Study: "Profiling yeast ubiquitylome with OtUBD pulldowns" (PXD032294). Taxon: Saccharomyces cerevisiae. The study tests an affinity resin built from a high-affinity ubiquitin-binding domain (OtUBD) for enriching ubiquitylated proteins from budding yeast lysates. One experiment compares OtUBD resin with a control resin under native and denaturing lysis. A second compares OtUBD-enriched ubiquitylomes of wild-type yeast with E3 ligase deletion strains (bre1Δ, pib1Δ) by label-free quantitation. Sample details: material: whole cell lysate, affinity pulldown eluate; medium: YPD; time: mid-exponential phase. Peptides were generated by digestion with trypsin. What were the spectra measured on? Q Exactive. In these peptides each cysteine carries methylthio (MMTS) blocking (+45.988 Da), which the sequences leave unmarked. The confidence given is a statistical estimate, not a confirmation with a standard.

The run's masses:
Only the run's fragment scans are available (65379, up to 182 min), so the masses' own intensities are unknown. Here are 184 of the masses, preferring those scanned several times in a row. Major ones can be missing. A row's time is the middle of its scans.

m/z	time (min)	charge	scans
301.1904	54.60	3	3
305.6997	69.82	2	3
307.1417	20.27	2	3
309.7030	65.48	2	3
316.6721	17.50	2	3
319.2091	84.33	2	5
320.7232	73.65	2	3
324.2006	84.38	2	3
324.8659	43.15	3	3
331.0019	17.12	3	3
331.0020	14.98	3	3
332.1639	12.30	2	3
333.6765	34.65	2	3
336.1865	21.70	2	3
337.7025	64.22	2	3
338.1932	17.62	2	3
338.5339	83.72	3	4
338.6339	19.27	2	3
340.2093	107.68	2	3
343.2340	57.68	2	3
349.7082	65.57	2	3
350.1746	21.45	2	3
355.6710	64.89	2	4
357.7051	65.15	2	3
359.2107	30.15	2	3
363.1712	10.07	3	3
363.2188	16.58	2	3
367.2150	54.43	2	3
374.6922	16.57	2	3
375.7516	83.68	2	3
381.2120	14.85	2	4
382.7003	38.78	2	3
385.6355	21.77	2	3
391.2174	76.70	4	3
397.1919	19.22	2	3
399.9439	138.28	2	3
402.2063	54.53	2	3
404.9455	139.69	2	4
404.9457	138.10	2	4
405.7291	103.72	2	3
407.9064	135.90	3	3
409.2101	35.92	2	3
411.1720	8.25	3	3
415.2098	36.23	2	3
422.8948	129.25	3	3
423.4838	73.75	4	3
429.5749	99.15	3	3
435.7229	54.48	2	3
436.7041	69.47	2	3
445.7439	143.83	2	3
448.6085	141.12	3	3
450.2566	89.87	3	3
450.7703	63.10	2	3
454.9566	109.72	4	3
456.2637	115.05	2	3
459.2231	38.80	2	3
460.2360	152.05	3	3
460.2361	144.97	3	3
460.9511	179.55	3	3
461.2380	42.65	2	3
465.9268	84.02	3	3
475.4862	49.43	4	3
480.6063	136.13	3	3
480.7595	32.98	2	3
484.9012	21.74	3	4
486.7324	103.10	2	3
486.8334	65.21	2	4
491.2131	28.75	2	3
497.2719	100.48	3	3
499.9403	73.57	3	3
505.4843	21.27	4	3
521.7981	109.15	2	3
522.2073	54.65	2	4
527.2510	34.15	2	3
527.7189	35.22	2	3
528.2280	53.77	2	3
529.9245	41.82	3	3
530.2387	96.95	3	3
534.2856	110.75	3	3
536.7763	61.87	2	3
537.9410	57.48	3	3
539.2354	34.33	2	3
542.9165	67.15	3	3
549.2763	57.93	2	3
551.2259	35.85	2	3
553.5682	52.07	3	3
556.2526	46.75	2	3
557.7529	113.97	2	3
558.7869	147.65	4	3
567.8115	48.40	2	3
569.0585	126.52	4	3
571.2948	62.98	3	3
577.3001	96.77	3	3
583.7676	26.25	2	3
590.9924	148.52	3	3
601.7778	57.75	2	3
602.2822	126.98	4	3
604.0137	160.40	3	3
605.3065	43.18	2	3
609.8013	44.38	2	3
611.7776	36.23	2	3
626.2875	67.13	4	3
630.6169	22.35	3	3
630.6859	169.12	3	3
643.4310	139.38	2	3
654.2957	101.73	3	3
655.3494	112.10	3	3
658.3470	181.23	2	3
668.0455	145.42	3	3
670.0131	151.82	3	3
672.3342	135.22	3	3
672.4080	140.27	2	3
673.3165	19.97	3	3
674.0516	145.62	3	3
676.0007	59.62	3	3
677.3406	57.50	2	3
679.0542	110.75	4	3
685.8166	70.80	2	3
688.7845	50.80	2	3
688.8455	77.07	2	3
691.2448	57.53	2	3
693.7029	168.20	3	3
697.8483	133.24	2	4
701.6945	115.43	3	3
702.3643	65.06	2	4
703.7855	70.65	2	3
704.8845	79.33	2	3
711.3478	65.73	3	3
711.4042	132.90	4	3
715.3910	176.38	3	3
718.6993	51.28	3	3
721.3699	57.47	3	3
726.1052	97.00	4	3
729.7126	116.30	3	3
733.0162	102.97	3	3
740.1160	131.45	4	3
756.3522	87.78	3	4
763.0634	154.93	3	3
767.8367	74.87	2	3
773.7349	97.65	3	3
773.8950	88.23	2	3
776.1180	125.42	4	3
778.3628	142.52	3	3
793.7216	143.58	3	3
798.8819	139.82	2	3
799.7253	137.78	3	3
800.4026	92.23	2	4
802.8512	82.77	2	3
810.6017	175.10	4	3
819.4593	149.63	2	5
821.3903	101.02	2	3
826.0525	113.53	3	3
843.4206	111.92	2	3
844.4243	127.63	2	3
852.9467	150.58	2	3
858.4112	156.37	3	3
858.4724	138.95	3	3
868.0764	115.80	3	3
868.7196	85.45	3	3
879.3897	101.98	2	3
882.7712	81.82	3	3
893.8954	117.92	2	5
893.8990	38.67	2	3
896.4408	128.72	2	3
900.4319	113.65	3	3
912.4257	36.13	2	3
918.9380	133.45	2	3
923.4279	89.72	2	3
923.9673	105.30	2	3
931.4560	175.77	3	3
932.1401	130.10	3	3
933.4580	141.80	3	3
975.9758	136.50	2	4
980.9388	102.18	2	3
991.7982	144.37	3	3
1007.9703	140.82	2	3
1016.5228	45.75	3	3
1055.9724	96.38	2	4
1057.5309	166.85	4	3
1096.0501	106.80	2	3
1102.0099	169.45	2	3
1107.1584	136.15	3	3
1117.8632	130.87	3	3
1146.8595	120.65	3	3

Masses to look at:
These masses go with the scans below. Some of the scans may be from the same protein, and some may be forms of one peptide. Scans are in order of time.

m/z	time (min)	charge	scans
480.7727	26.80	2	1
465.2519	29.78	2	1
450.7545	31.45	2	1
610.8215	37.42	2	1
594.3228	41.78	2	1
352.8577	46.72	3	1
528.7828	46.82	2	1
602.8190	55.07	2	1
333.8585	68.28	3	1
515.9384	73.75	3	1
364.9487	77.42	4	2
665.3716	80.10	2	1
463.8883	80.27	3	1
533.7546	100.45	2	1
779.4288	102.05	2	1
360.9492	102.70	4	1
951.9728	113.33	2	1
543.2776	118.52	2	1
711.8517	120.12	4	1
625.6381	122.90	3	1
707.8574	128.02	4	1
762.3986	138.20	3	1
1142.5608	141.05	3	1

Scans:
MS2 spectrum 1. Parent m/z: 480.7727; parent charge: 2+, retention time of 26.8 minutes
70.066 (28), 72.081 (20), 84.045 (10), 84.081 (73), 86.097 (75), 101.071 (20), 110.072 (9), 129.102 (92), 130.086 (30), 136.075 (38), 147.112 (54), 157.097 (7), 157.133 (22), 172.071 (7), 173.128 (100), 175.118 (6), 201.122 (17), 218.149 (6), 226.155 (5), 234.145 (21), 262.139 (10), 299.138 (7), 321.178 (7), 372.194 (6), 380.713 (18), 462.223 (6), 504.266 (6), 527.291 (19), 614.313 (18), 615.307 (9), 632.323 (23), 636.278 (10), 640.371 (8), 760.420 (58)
Peak annotations:
72.081,imm(V)
84.045,imm(E-H2O)
84.081,imm(K-NH3)
86.097,imm(L/I)
101.071,imm(Q)
129.102,y1-H2O
130.086,y1-NH3
147.112,y1
173.128,a2
201.122,b2
262.139,y2
380.713,y6++
504.266,y4
614.313,y5-H2O
632.323,y5
760.420,y6
Rank 1: TVKQEIDK
How sure: 0.99

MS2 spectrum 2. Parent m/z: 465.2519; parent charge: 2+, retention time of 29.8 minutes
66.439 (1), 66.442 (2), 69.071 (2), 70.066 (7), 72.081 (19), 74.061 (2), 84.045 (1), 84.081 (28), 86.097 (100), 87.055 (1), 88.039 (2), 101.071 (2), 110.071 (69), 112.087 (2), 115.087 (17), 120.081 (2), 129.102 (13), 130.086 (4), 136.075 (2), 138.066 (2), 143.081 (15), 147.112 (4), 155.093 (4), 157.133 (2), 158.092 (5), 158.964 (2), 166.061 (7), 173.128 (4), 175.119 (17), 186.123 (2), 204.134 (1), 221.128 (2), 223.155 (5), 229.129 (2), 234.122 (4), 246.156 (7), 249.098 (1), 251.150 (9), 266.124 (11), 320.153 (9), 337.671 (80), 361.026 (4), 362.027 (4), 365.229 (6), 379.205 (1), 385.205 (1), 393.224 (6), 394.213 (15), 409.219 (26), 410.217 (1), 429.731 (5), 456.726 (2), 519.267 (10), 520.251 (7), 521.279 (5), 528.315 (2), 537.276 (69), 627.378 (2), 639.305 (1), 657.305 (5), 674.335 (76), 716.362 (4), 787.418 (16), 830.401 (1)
Peak annotations:
84.045,imm(Q-NH3)
86.097,imm(L/I)
101.071,imm(Q)
110.071,imm(H)
112.087,imm(R-NH3)
115.087,a2
136.075,imm(Y)
143.081,b2
158.092,y1-NH3
175.119,y1
223.155,int(IH-CO)
229.129,y2-NH3
246.156,y2
251.150,int(IH)
266.124,int(HQ)
337.671,y5++
365.229,a4
379.205,int(IHQ)
393.224,b4
394.213,y6++
409.219,y3
429.731,y7++
519.267,y4-H2O
520.251,y4-NH3
521.279,b5
537.276,y4
657.305,y5-NH3
674.335,y5
787.418,y6
Rank 1: AAIHQYAR
How sure: 0.99

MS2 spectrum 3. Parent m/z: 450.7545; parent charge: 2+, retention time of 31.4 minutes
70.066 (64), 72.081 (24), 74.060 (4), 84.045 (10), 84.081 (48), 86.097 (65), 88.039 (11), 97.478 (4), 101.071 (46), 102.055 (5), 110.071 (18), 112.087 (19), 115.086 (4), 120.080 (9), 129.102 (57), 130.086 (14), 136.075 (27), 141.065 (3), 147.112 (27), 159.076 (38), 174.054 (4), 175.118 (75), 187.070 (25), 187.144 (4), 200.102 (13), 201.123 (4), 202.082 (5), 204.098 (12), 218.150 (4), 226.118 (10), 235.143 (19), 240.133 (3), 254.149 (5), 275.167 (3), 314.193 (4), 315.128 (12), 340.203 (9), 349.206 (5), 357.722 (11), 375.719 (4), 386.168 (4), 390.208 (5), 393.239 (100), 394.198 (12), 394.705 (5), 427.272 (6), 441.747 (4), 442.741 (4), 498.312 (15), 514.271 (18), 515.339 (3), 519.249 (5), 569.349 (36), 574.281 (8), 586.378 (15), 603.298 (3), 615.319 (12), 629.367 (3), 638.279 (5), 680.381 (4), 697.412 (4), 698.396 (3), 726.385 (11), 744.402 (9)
Peak annotations:
84.045,imm(Q-NH3)
86.097,imm(L/I)
88.039,a1
101.071,imm(Q)
112.087,imm(R-NH3)
159.076,a2
175.118,y1
187.070,b2
200.102,int(AQ)
314.193,y2-NH3
315.128,b3
349.206,y6-NH3++
357.722,y6++
386.168,b4
393.239,y7++
427.272,y3-NH3
441.747,parent-H2O++
498.312,y4-NH3
515.339,y4
569.349,y5-NH3
586.378,y5
697.412,y6-NH3
698.396,a7
726.385,b7
Rank 1: DAQAALRR
How sure: 0.98

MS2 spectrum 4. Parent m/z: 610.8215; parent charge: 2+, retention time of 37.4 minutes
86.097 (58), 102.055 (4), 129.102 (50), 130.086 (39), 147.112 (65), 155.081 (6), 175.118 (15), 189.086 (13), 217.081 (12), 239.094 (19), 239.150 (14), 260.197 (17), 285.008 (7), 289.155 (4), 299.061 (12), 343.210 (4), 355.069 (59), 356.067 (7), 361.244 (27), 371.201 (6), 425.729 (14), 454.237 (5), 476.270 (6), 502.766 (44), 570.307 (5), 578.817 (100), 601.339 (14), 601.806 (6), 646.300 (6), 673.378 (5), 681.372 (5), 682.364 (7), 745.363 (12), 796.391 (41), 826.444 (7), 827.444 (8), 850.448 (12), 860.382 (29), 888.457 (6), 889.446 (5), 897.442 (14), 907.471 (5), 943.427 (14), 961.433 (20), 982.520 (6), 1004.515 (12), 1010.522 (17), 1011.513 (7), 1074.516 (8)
Peak annotations:
86.097,imm(L/I)
129.102,y1-H2O
130.086,y1-NH3
147.112,y1
239.150,b2-NH3
260.197,y2
343.210,a3
361.244,y3
371.201,b3
476.270,y4
578.817,parent-CH4SO++
601.806,parent-H2O++
646.300,b5
745.363,b6
796.391,b7-CH4SO
850.448,y7
860.382,b7
897.442,b8-CH4SO
943.427,b8-H2O
961.433,b8
1010.522,b9-CH4SO
1074.516,b9
Rank 1: VRDQM(ox)VDTLK
How sure: 0.99

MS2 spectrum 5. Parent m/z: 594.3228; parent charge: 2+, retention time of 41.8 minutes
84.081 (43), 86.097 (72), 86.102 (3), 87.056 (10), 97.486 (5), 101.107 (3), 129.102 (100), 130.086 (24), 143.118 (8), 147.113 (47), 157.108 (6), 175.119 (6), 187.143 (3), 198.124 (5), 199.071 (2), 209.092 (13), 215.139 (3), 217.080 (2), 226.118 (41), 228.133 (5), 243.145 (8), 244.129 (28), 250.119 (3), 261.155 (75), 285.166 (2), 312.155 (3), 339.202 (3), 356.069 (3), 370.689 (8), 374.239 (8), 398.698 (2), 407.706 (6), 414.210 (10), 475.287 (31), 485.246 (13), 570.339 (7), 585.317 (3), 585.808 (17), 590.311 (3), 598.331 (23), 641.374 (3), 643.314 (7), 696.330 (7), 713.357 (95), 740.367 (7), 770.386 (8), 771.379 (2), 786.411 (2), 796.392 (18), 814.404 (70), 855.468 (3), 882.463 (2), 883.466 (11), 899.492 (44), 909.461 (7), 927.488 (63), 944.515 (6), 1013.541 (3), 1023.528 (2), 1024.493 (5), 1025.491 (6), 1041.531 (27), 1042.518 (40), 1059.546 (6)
Peak annotations:
84.081,imm(K-NH3)
86.097,imm(L/I)
87.056,imm(N)
101.107,imm(K)
129.102,y1-H2O
130.086,y1-NH3
147.113,y1
187.143,int(TL-CO)
199.071,int(DT-H2O)
215.139,int(TL)
217.080,int(DT)
228.133,int(LN)
243.145,y2-H2O
244.129,y2-NH3
261.155,y2
285.166,b2
374.239,y3
398.698,b7-H2O++
407.706,b7++
414.210,b3
475.287,y4
485.246,b4
570.339,a5
585.317,parent-H2O++
585.808,parent-NH3++
590.311,y5
598.331,b5
696.330,b6-NH3
713.357,b6
786.411,a7
796.392,b7-H2O
814.404,b7
899.492,a8
927.488,b8
1013.541,a9
1023.528,b9-H2O
1041.531,b9
Rank 1: RQEAIDTLNK
How sure: 0.99

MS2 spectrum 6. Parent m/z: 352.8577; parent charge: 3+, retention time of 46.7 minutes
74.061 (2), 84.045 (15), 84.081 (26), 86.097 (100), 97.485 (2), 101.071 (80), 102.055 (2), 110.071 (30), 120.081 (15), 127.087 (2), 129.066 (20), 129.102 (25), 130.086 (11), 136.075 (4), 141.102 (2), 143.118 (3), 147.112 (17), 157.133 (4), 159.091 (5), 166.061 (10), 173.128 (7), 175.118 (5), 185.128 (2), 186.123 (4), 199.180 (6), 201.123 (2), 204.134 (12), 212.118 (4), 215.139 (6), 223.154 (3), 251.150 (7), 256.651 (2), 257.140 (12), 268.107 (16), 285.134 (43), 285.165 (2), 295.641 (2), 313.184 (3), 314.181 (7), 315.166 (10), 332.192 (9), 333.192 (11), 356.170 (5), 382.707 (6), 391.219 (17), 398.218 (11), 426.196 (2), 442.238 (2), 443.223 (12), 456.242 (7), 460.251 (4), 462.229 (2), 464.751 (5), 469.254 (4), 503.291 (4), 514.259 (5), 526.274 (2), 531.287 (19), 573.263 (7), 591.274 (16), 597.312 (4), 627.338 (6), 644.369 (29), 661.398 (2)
Peak annotations:
74.061,y1++
84.045,imm(Q-NH3)
84.081,imm(K-NH3)
86.097,imm(L/I)
101.071,a2
110.071,imm(H)
120.081,imm(F)
129.066,b2
129.102,y1-H2O
130.086,y1-NH3
147.112,y1
157.133,int(LA-CO)
185.128,int(LA)
186.123,y2-H2O
204.134,y2
223.154,int(HL-CO)
251.150,int(HL)
257.140,int(FH-CO)
285.134,int(FH)
313.184,int(LAQ)
314.181,y3-H2O
315.166,y3-NH3
332.192,y3
356.170,int(AFH)
382.707,y7-NH3++
391.219,y7++
398.218,int(FHL)
442.238,y4-H2O
443.223,y4-NH3
456.242,y8-NH3++
460.251,y4
464.751,y8++
469.254,int(AFHL)
514.259,y5-NH3
526.274,b5
531.287,y5
597.312,b6
627.338,y6-NH3
644.369,y6
Rank 1: GAFHLAQQGK
How sure: 0.99

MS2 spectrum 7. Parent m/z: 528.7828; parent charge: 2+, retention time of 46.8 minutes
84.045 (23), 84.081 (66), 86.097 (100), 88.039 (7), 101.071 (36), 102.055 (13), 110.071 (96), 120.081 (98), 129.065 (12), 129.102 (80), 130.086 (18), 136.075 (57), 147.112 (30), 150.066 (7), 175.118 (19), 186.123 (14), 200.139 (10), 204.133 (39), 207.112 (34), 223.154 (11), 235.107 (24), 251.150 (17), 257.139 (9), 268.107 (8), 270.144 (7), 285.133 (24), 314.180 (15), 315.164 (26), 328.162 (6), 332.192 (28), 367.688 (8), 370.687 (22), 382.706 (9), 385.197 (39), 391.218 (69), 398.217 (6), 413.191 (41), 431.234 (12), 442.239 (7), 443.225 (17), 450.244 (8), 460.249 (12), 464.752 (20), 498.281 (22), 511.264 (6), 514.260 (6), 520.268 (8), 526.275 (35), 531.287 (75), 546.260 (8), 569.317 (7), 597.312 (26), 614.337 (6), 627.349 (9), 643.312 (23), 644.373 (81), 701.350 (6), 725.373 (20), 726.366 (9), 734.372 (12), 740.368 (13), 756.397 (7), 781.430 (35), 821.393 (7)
Same neutral mass as scan 6, in a different charge state and at about the same time. The peaks in common include that scan's y1, y2, y3, y4, y5, y6, y7++ and y8++.
Peak annotations:
84.045,imm(Q-NH3)
84.081,imm(K-NH3)
86.097,imm(L/I)
101.071,a2
110.071,imm(H)
120.081,imm(F)
129.065,b2
129.102,y1-H2O
130.086,y1-NH3
147.112,y1
186.123,y2-H2O
204.133,y2
223.154,int(HL-CO)
251.150,int(HL)
257.139,int(FH-CO)
285.133,int(FH)
314.180,y3-H2O
315.164,y3-NH3
328.162,int(AQQ)
332.192,y3
382.706,y7-NH3++
385.197,a4
391.218,y7++
398.217,int(FHL)
413.191,b4
442.239,y4-H2O
443.225,y4-NH3
450.244,int(HLAQ)
460.249,y4
464.752,y8++
498.281,a5
514.260,y5-NH3
520.268,parent-NH3++
526.275,b5
531.287,y5
569.317,a6
597.312,b6
627.349,y6-NH3
644.373,y6
725.373,b7
781.430,y7
Rank 1: GAFHLAQQGK
How sure: 0.99

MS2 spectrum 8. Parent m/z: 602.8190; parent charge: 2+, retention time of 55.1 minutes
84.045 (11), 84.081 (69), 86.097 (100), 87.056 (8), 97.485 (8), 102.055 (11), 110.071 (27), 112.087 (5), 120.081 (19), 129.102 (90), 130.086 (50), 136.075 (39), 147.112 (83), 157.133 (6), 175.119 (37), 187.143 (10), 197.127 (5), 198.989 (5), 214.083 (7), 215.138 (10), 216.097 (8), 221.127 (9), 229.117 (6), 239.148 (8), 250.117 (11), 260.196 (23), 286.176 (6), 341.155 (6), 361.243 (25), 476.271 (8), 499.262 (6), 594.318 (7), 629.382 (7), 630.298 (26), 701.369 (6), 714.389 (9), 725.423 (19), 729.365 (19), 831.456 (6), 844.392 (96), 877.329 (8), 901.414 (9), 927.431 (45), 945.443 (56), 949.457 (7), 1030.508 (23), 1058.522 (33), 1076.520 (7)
Against scan 4, the neutral mass is about 16.01 Da lighter. Recurring here: scan 4's y1, y2, y3 and y4. Shifted by that mass: scan 4's b5 to 630.298, b6 to 729.365, b7 to 844.392, b8 to 945.443, b9 to 1058.522.
Peak annotations:
84.045,imm(Q-NH3)
84.081,imm(K-NH3)
86.097,imm(L/I)
112.087,imm(R-NH3)
129.102,y1-H2O
130.086,y1-NH3
147.112,y1
187.143,int(TL-CO)
197.127,int(TL-H2O)
215.138,int(TL)
239.148,b2-NH3
260.196,y2
361.243,y3
476.271,y4
499.262,b4
594.318,parent-NH3++
630.298,b5
701.369,a6
729.365,b6
844.392,b7
927.431,b8-H2O
945.443,b8
949.457,y8
1058.522,b9
Rank 1: VRDQMVDTLK
How sure: 0.99

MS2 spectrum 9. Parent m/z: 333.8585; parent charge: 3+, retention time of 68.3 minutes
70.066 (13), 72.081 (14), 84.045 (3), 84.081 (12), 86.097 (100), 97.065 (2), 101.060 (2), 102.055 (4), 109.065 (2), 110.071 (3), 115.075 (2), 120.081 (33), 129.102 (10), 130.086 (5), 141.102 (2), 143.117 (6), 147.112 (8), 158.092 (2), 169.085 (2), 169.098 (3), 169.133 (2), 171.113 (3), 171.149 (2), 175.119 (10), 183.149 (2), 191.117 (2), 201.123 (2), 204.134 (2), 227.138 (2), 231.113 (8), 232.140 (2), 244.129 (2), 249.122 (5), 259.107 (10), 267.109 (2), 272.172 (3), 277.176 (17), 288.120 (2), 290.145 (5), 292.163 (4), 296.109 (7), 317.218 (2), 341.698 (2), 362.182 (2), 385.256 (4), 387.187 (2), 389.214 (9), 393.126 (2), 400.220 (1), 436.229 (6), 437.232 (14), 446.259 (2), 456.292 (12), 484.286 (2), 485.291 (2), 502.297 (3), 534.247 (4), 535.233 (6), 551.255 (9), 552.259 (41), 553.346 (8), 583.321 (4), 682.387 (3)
Peak annotations:
72.081,imm(V)
84.045,imm(E-H2O)
84.081,imm(K-NH3)
86.097,imm(L/I)
102.055,imm(E)
110.071,imm(H)
120.081,imm(F)
129.102,y1-H2O
130.086,y1-NH3
143.117,int(AV-CO)
147.112,y1
171.113,int(AV)
191.117,a2
204.134,y2
267.109,int(HE)
292.163,y5++
317.218,y3
341.698,y6++
446.259,y4
583.321,y5
682.387,y6
Rank 1: FAVVHELGK
How sure: 0.99

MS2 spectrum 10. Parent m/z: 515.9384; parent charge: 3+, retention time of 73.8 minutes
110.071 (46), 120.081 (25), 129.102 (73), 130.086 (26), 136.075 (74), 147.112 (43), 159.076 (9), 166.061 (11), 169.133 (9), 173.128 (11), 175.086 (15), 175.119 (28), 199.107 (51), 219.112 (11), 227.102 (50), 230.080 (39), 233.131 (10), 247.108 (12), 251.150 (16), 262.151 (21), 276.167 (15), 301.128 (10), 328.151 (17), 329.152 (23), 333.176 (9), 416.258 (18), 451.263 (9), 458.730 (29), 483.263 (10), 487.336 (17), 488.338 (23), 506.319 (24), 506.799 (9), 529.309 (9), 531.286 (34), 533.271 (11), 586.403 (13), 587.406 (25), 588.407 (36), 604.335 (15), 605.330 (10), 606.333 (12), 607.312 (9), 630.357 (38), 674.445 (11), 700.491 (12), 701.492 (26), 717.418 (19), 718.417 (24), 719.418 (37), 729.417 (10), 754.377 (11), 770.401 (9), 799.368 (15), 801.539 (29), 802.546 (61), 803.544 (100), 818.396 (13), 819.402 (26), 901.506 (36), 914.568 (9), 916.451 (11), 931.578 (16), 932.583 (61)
Peak annotations:
110.071,imm(H)
136.075,imm(Y)
175.119,y1
301.128,b2
416.258,y3
451.263,y8++
458.730,b9++
531.286,y4
630.357,y5
729.417,y6
799.368,b8-H2O
901.506,y8
916.451,b9
Rank 1: YHTVGSATVVDLQR
How sure: 0.99

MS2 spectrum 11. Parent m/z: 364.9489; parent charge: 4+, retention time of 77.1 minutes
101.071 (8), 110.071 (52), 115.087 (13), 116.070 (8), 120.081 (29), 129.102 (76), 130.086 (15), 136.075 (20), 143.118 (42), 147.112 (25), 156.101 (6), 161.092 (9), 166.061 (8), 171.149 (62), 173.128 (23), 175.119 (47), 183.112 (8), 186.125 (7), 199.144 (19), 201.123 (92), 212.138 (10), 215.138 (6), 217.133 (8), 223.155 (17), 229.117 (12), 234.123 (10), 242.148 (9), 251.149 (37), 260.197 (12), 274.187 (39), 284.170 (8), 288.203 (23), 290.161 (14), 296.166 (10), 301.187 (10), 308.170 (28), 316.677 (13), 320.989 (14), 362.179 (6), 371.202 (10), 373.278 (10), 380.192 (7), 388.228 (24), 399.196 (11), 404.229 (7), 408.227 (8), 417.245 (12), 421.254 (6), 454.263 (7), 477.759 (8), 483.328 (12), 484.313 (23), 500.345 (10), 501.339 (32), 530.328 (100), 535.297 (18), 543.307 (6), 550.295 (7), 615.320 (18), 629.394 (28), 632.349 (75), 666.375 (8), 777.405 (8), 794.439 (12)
Peak annotations:
110.071,imm(H)
120.081,imm(F)
143.118,a2
175.119,y1
274.187,y2
290.161,b3-H2O
308.170,b3
316.677,y5++
362.179,int(HLE-H2O)
371.202,y3-NH3
380.192,int(HLE)
388.228,y3
421.254,b4
535.297,y4
550.295,b5
615.320,y5-NH3
632.349,y5
Rank 1: GLHLEM(ox)KPFNVR
How sure: 0.99

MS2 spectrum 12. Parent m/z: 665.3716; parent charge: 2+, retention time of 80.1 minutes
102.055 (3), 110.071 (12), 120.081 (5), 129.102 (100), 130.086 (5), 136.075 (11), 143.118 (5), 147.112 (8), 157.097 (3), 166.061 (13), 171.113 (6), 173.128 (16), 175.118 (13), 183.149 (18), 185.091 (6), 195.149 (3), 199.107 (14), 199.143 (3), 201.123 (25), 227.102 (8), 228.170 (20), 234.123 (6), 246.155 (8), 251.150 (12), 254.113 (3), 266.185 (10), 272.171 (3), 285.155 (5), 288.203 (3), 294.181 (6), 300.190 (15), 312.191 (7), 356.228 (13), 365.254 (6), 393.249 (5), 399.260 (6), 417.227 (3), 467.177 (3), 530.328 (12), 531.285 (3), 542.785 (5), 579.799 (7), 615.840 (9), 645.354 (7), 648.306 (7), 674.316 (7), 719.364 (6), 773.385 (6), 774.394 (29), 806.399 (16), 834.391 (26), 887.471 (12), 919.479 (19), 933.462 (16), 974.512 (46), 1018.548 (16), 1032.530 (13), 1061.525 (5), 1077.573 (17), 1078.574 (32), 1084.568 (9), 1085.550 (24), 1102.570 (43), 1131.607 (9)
Peak annotations:
102.055,imm(E)
175.118,y1
228.170,b2
288.203,y2
356.228,b3
530.328,y4
542.785,y9-H2O++
615.840,y10++
645.354,y5
774.394,y6
974.512,y8
1084.568,y9-H2O
1085.550,y9-NH3
1102.570,y9
Rank 1: VKQSIEDELIR
How sure: 0.99

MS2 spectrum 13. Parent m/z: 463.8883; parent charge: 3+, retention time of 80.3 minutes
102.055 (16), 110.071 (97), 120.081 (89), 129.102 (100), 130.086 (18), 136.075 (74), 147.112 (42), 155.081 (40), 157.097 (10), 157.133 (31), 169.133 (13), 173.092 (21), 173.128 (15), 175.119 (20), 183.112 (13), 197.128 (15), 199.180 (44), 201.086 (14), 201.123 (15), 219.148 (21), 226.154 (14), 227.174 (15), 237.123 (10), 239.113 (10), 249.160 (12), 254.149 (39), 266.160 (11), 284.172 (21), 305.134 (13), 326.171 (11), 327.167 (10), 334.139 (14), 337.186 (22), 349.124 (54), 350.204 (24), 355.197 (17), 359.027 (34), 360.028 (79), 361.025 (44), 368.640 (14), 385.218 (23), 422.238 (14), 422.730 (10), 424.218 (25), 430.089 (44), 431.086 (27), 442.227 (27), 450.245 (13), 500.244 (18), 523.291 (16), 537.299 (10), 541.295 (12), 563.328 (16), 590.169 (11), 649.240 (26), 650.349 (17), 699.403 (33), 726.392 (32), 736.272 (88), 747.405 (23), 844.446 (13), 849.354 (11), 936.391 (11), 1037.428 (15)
Peak annotations:
110.071,imm(H)
129.102,y1-H2O
130.086,y1-NH3
147.112,y1
169.133,a2
197.128,b2
226.154,a3
254.149,b3
266.160,y2-H2O
284.172,y2
355.197,int(PGVT)
368.640,y6++
385.218,y3
442.227,int(PGVTS)
500.244,y4
541.295,b6
649.240,y5
736.272,y6
849.354,y7
936.391,y8
1037.428,y9
Rank 1: VPGVTSISCDTHK
How sure: 0.99

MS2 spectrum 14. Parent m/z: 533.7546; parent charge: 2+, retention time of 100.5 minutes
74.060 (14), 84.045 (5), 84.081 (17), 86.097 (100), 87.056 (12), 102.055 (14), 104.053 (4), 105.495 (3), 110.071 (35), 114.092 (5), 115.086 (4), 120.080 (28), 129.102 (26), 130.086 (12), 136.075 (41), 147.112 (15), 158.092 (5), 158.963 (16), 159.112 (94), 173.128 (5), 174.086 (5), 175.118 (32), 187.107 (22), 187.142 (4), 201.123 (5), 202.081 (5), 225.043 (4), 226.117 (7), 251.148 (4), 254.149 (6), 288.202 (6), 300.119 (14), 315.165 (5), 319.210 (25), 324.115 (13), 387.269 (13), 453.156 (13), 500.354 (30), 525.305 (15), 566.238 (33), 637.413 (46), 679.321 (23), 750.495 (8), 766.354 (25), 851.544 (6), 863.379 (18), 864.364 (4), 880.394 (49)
Peak annotations:
84.045,imm(E-H2O)
86.097,imm(L/I)
87.056,imm(N)
102.055,imm(E)
158.092,y1-NH3
159.112,a2
173.128,int(SL-CO)
174.086,int(NS-CO)
175.118,y1
187.107,b2
201.123,int(SL)
202.081,int(NS)
315.165,int(NSL)
324.115,y2
453.156,y3
566.238,y4
679.321,y5
766.354,y6
863.379,y7-NH3
880.394,y7
Rank 1: SVNSLIECR
How sure: 0.99

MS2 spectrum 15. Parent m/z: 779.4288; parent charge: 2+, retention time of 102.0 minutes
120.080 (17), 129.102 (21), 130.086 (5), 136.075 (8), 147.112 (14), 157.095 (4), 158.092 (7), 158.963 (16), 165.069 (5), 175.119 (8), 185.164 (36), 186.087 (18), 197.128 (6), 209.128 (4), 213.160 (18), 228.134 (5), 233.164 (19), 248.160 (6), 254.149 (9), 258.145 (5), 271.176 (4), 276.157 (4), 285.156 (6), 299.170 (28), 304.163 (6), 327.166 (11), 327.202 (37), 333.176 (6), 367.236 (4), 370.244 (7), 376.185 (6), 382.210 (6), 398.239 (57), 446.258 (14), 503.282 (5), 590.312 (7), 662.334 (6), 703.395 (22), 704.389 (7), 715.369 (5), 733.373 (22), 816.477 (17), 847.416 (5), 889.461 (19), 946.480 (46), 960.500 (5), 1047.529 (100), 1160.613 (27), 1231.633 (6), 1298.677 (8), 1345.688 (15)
Peak annotations:
129.102,y1-H2O
130.086,y1-NH3
147.112,y1
157.095,int(GV)
158.092,int(NA-CO)
185.164,a2
186.087,int(NA)
213.160,b2
228.134,int(IN)
285.156,int(GGVA)
299.170,int(INA)
327.202,b3
333.176,y3
370.244,a4
398.239,b4
446.258,y4
662.334,y6
733.373,y7
889.461,y9
946.480,y10
1047.529,y11
1160.613,y12
1345.688,y14
Rank 1: VINAITGGVATDIADK
How sure: 0.99

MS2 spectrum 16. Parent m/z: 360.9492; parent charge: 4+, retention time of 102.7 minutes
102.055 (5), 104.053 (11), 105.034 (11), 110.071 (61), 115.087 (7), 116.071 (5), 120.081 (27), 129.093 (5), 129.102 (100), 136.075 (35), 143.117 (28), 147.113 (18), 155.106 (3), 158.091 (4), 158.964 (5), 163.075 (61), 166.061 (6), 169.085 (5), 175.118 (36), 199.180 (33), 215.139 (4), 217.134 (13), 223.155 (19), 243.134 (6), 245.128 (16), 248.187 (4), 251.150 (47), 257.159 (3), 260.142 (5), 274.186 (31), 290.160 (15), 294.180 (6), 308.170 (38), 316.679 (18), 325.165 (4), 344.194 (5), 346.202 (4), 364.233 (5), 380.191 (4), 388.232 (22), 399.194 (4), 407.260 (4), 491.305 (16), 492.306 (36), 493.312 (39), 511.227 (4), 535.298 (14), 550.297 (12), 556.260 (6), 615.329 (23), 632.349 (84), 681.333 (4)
Compared with scan 11, this peptide measures about 16.00 Da lighter. Recurring here: that scan's b3, b5, y1, y2, y3, y4, y5 and y5++.
Peak annotations:
102.055,imm(E)
104.053,imm(M)
110.071,imm(H)
120.081,imm(F)
143.117,a2
158.091,y1-NH3
175.118,y1
215.139,int(LE-CO)
217.134,int(PF-CO)
223.155,int(LH-CO)
243.134,int(LE)
245.128,int(PF)
251.150,int(LH)
257.159,y2-NH3
260.142,int(MK)
274.186,y2
290.160,b3-H2O
308.170,b3
316.679,y5++
364.233,int(LHL)
380.191,int(HLE)
388.232,y3
511.227,int(HLEM)
535.298,y4
550.297,b5
615.329,y5-NH3
632.349,y5
681.333,b6
Rank 1: GLHLEMKPFNVR
How sure: 0.99

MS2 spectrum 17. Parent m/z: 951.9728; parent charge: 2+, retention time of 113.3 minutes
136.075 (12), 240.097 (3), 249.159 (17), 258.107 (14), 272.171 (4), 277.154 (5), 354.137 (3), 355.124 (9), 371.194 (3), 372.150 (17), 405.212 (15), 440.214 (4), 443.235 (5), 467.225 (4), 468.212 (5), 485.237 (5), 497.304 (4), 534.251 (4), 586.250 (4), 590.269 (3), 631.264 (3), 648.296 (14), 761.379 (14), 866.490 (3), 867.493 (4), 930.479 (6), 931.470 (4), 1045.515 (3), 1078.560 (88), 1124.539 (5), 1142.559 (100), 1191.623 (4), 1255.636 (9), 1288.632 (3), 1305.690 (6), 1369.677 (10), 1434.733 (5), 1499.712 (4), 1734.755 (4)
Peak annotations:
136.075,imm(Y)
240.097,int(QE-H2O)
249.159,a2
258.107,int(QE)
272.171,y2
277.154,b2
354.137,int(QEN-H2O)
371.194,int(IQE)
372.150,int(QEN)
405.212,b3
440.214,int(NIPD)
443.235,y4
485.237,int(IQEN)
534.251,b4
590.269,y5
631.264,b5-NH3
648.296,b5
761.379,b6
930.479,y8
1045.515,y9
1078.560,y10-CH4SO
1124.539,y10-H2O
1142.559,y10
1255.636,y11
1305.690,y12-CH4SO
1369.677,y12
1434.733,y13-CH4SO
1499.712,b13-H2O
Rank 1: YIQENIPDLNIM(ox)GNPR
How sure: 0.99

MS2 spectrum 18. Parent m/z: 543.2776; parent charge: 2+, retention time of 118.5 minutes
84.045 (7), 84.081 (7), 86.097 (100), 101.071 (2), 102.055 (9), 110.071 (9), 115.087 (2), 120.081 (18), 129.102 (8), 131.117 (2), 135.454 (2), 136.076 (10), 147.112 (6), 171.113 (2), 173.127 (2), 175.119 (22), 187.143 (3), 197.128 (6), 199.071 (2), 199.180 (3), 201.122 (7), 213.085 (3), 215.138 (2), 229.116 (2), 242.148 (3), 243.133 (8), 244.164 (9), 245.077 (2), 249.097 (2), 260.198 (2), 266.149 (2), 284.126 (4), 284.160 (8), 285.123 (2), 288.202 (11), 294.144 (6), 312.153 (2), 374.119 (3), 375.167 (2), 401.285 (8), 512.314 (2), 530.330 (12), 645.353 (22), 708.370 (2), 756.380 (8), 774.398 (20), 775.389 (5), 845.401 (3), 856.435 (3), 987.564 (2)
Relative to scan 12, this peptide measures about 244.19 Da lighter. Recurring here: that scan's y1, y2, y4, y5 and y6.
Peak annotations:
84.045,a1
86.097,imm(L/I)
101.071,imm(Q)
102.055,imm(E)
173.127,int(SI-CO)
175.119,y1
199.071,b2
201.122,int(SI)
215.138,int(IE-CO)
243.133,int(IE)
245.077,int(ED)
284.160,a3
288.202,y2
294.144,b3-H2O
312.153,b3
374.119,int(EDE)
401.285,y3
512.314,y4-H2O
530.330,y4
645.353,y5
756.380,y6-H2O
774.398,y6
Rank 1: (pyro)-QSIEDELIR
How sure: 0.99

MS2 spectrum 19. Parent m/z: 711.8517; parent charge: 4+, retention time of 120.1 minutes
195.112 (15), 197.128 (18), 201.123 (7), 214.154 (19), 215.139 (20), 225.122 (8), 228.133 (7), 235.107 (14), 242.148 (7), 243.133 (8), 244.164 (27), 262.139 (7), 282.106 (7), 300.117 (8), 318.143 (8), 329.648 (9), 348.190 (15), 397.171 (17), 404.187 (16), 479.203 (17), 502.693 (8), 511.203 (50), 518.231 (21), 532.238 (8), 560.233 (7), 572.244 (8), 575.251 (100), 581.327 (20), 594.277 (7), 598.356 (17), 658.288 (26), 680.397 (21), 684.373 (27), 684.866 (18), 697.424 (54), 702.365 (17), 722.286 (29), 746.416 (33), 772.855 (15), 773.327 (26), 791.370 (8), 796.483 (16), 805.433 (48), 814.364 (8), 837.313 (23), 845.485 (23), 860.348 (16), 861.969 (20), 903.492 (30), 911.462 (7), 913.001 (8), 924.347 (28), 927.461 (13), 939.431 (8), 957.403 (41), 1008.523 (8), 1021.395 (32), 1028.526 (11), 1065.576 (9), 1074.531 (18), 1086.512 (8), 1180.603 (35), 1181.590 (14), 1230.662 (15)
Peak annotations:
197.128,int(IT-H2O)
215.139,int(IT)
225.122,int(LE-H2O)
228.133,int(LN)
243.133,int(LE)
282.106,int(PSD-H2O)
300.117,int(PSD)
404.187,y3
479.203,y9-CH4SO++
502.693,y9-NH3++
511.203,y9++
518.231,y4
575.251,y5
581.327,b5-NH3
598.356,b5
658.288,y6-CH4SO
680.397,b6-NH3
684.373,b12++
697.424,b6
722.286,y6
796.483,b7
805.433,b14++
837.313,y7
860.348,y8-CH4SO
861.969,b15++
903.492,b16-H2O++
924.347,y8
957.403,y9-CH4SO
1021.395,y9
1230.662,b11
Rank 1: KLELNVVSSPYHLEITPSDM(ox)GNNDR
How sure: 0.99

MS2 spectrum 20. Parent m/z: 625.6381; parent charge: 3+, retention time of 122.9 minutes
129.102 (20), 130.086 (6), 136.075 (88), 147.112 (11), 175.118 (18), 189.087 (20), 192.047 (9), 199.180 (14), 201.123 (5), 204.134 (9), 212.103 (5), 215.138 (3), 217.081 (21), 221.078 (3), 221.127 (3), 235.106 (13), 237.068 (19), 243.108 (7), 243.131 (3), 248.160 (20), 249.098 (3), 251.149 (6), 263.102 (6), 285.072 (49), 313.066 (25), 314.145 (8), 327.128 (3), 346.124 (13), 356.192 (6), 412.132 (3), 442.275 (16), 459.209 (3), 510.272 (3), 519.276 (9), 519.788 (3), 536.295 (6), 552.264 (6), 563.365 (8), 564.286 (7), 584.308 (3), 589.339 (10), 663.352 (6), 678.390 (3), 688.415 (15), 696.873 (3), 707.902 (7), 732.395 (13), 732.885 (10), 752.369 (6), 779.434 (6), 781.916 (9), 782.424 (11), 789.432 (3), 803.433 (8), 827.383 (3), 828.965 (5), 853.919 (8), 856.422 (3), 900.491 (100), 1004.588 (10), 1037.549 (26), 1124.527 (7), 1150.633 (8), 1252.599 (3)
Peak annotations:
136.075,imm(Y)
175.118,y1
243.108,int(NQ)
251.149,int(LH)
285.072,a2
313.066,b2
314.145,int(ANQ)
356.192,int(NQL)
412.132,b3
442.275,y4
510.272,y9-H2O++
519.276,y9++
589.339,y5
688.415,y6
696.873,y12++
732.395,y13++
781.916,y14++
782.424,y14++ 13C
803.433,y7
856.422,y15++
900.491,y8
1037.549,y9
1150.633,y10
Rank 1: YCVANQLHPDVFPAVR
How sure: 0.99

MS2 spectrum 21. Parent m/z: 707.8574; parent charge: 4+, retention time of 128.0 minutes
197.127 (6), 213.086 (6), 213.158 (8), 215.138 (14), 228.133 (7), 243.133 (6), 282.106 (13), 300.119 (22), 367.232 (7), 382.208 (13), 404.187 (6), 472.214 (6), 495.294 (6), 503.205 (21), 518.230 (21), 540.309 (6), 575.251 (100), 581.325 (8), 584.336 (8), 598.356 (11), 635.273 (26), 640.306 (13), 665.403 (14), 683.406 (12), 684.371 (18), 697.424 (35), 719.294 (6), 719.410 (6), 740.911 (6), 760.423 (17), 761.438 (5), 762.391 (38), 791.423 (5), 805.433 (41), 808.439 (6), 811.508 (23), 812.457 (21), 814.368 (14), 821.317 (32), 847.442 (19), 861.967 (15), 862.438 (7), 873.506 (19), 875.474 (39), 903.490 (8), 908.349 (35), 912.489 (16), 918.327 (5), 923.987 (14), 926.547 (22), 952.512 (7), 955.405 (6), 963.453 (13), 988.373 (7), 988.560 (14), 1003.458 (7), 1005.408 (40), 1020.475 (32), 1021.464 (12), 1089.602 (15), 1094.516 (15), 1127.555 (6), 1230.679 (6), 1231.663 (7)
Against scan 19, this peptide measures about 15.98 Da lighter. Recurring here: scan 19's b6, b11, b12++, b14++, b15++, y3, y4 and y5. Moved by the same mass, divided by the ion's charge: scan 19's y7 to 821.317, y8 to 908.349, y9 to 1005.408, y9++ to 503.205.
Peak annotations:
197.127,int(IT-H2O)
215.138,int(IT)
228.133,int(LN)
243.133,int(LE)
282.106,int(PSD-H2O)
300.119,int(PSD)
404.187,y3
503.205,y9++
518.230,y4
575.251,y5
581.325,b5-NH3
598.356,b5
640.306,int(PYHLE)
684.371,b12++
697.424,b6
740.911,b13++
805.433,b14++
821.317,y7
861.967,b15++
903.490,b16-H2O++
908.349,y8
912.489,b16++
952.512,b17-NH3++
988.373,y9-NH3
1005.408,y9
1127.555,b20++
1230.679,b11
Rank 1: KLELNVVSSPYHLEITPSDMGNNDR
How sure: 0.90

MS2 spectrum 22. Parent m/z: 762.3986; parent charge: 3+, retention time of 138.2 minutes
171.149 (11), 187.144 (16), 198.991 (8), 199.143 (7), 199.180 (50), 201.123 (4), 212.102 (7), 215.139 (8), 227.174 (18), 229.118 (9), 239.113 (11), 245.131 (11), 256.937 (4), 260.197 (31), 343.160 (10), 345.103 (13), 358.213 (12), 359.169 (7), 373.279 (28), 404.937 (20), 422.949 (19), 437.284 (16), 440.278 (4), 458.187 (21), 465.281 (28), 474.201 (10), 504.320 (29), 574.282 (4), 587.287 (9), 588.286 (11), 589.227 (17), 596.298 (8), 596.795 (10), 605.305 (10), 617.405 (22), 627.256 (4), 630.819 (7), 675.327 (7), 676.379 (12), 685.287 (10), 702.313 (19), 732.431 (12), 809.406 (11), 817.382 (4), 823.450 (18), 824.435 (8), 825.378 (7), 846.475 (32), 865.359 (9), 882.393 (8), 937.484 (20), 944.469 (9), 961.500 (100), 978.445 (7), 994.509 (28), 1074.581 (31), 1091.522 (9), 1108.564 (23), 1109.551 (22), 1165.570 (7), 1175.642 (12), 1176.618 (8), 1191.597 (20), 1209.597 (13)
Peak annotations: none made
Rank 1: unidentified

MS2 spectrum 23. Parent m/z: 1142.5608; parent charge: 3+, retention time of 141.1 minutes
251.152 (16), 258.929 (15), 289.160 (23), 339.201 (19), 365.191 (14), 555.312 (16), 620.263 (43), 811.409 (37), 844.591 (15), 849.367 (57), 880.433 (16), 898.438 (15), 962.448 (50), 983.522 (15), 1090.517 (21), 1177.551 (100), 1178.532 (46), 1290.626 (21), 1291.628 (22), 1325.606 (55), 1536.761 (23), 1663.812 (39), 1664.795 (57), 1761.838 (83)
Peak annotations:
251.152,b2
289.160,y2
339.201,int(PIQ)
365.191,b3
620.263,y5
811.409,b7
849.367,y7
880.433,b8-H2O
898.438,b8
962.448,y8
1090.517,y9
1177.551,y10
1290.626,y11
1291.628,y11 13C
1325.606,b12
1663.812,b15
1664.795,y15
1761.838,y16
Rank 1: LHNPVSYSPSNEPIQPSSSLLSQLTQDTDNR via the M+1 peak
How sure: 0.90

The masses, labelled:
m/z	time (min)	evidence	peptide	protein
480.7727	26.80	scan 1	TVKQEIDK	YLR118C
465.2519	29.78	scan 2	AAIHQYAR	AYR1
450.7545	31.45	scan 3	DAQAALRR	RFC5
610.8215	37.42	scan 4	VRDQM(ox)VDTLK	SLC1
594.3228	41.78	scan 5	RQEAIDTLNK	SLC1
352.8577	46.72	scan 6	GAFHLAQQGK	SLC1
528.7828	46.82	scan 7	GAFHLAQQGK	SLC1
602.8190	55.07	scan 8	VRDQMVDTLK	SLC1
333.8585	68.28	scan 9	FAVVHELGK	RAV1
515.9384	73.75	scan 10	YHTVGSATVVDLQR	YMR087W
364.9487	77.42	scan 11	GLHLEM(ox)KPFNVR	AYR1
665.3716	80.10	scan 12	VKQSIEDELIR	DPL1
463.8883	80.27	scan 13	VPGVTSISCDTHK	DPL1
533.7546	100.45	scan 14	SVNSLIECR	RFC5
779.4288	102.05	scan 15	VINAITGGVATDIADK	AYR1
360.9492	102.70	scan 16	GLHLEMKPFNVR	AYR1
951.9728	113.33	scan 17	YIQENIPDLNIM(ox)GNPR	DPL1
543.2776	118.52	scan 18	(pyro)-QSIEDELIR	DPL1
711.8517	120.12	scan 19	KLELNVVSSPYHLEITPSDM(ox)GNNDR	RFC5
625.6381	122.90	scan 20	YCVANQLHPDVFPAVR	DPL1
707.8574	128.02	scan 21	KLELNVVSSPYHLEITPSDMGNNDR	RFC5
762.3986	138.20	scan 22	unknown	-
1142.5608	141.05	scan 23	LHNPVSYSPSNEPIQPSSSLLSQLTQDTDNR via the M+1 peak	YEL043W

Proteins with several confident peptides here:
- Scans 2, 11, 15 and 16: 3 peptides of NADPH-dependent 1-acyldihydroxyacetone phosphate reductase (AYR1, P40471). These scans cover residues 162-197 of its 297 residues.
- Scans 3, 14, 19 and 21: 3 peptides of Replication factor C subunit 5 (RFC5, P38251). These scans cover residues 82-106, 149-156 and 275-283 of its 354 residues.
- Scans 4, 5, 6, 7 and 8: 3 peptides of 1-acyl-sn-glycerol-3-phosphate acyltransferase (SLC1, P33333). These scans cover residues 130-139, 173-182 and 234-243 of its 303 residues.
- Scans 12, 13, 17, 18 and 20: 5 peptides of Sphingosine-1-phosphate lyase (DPL1, Q05567). These scans cover residues 117-127, 191-206, 368-380 and 460-475 of its 589 residues.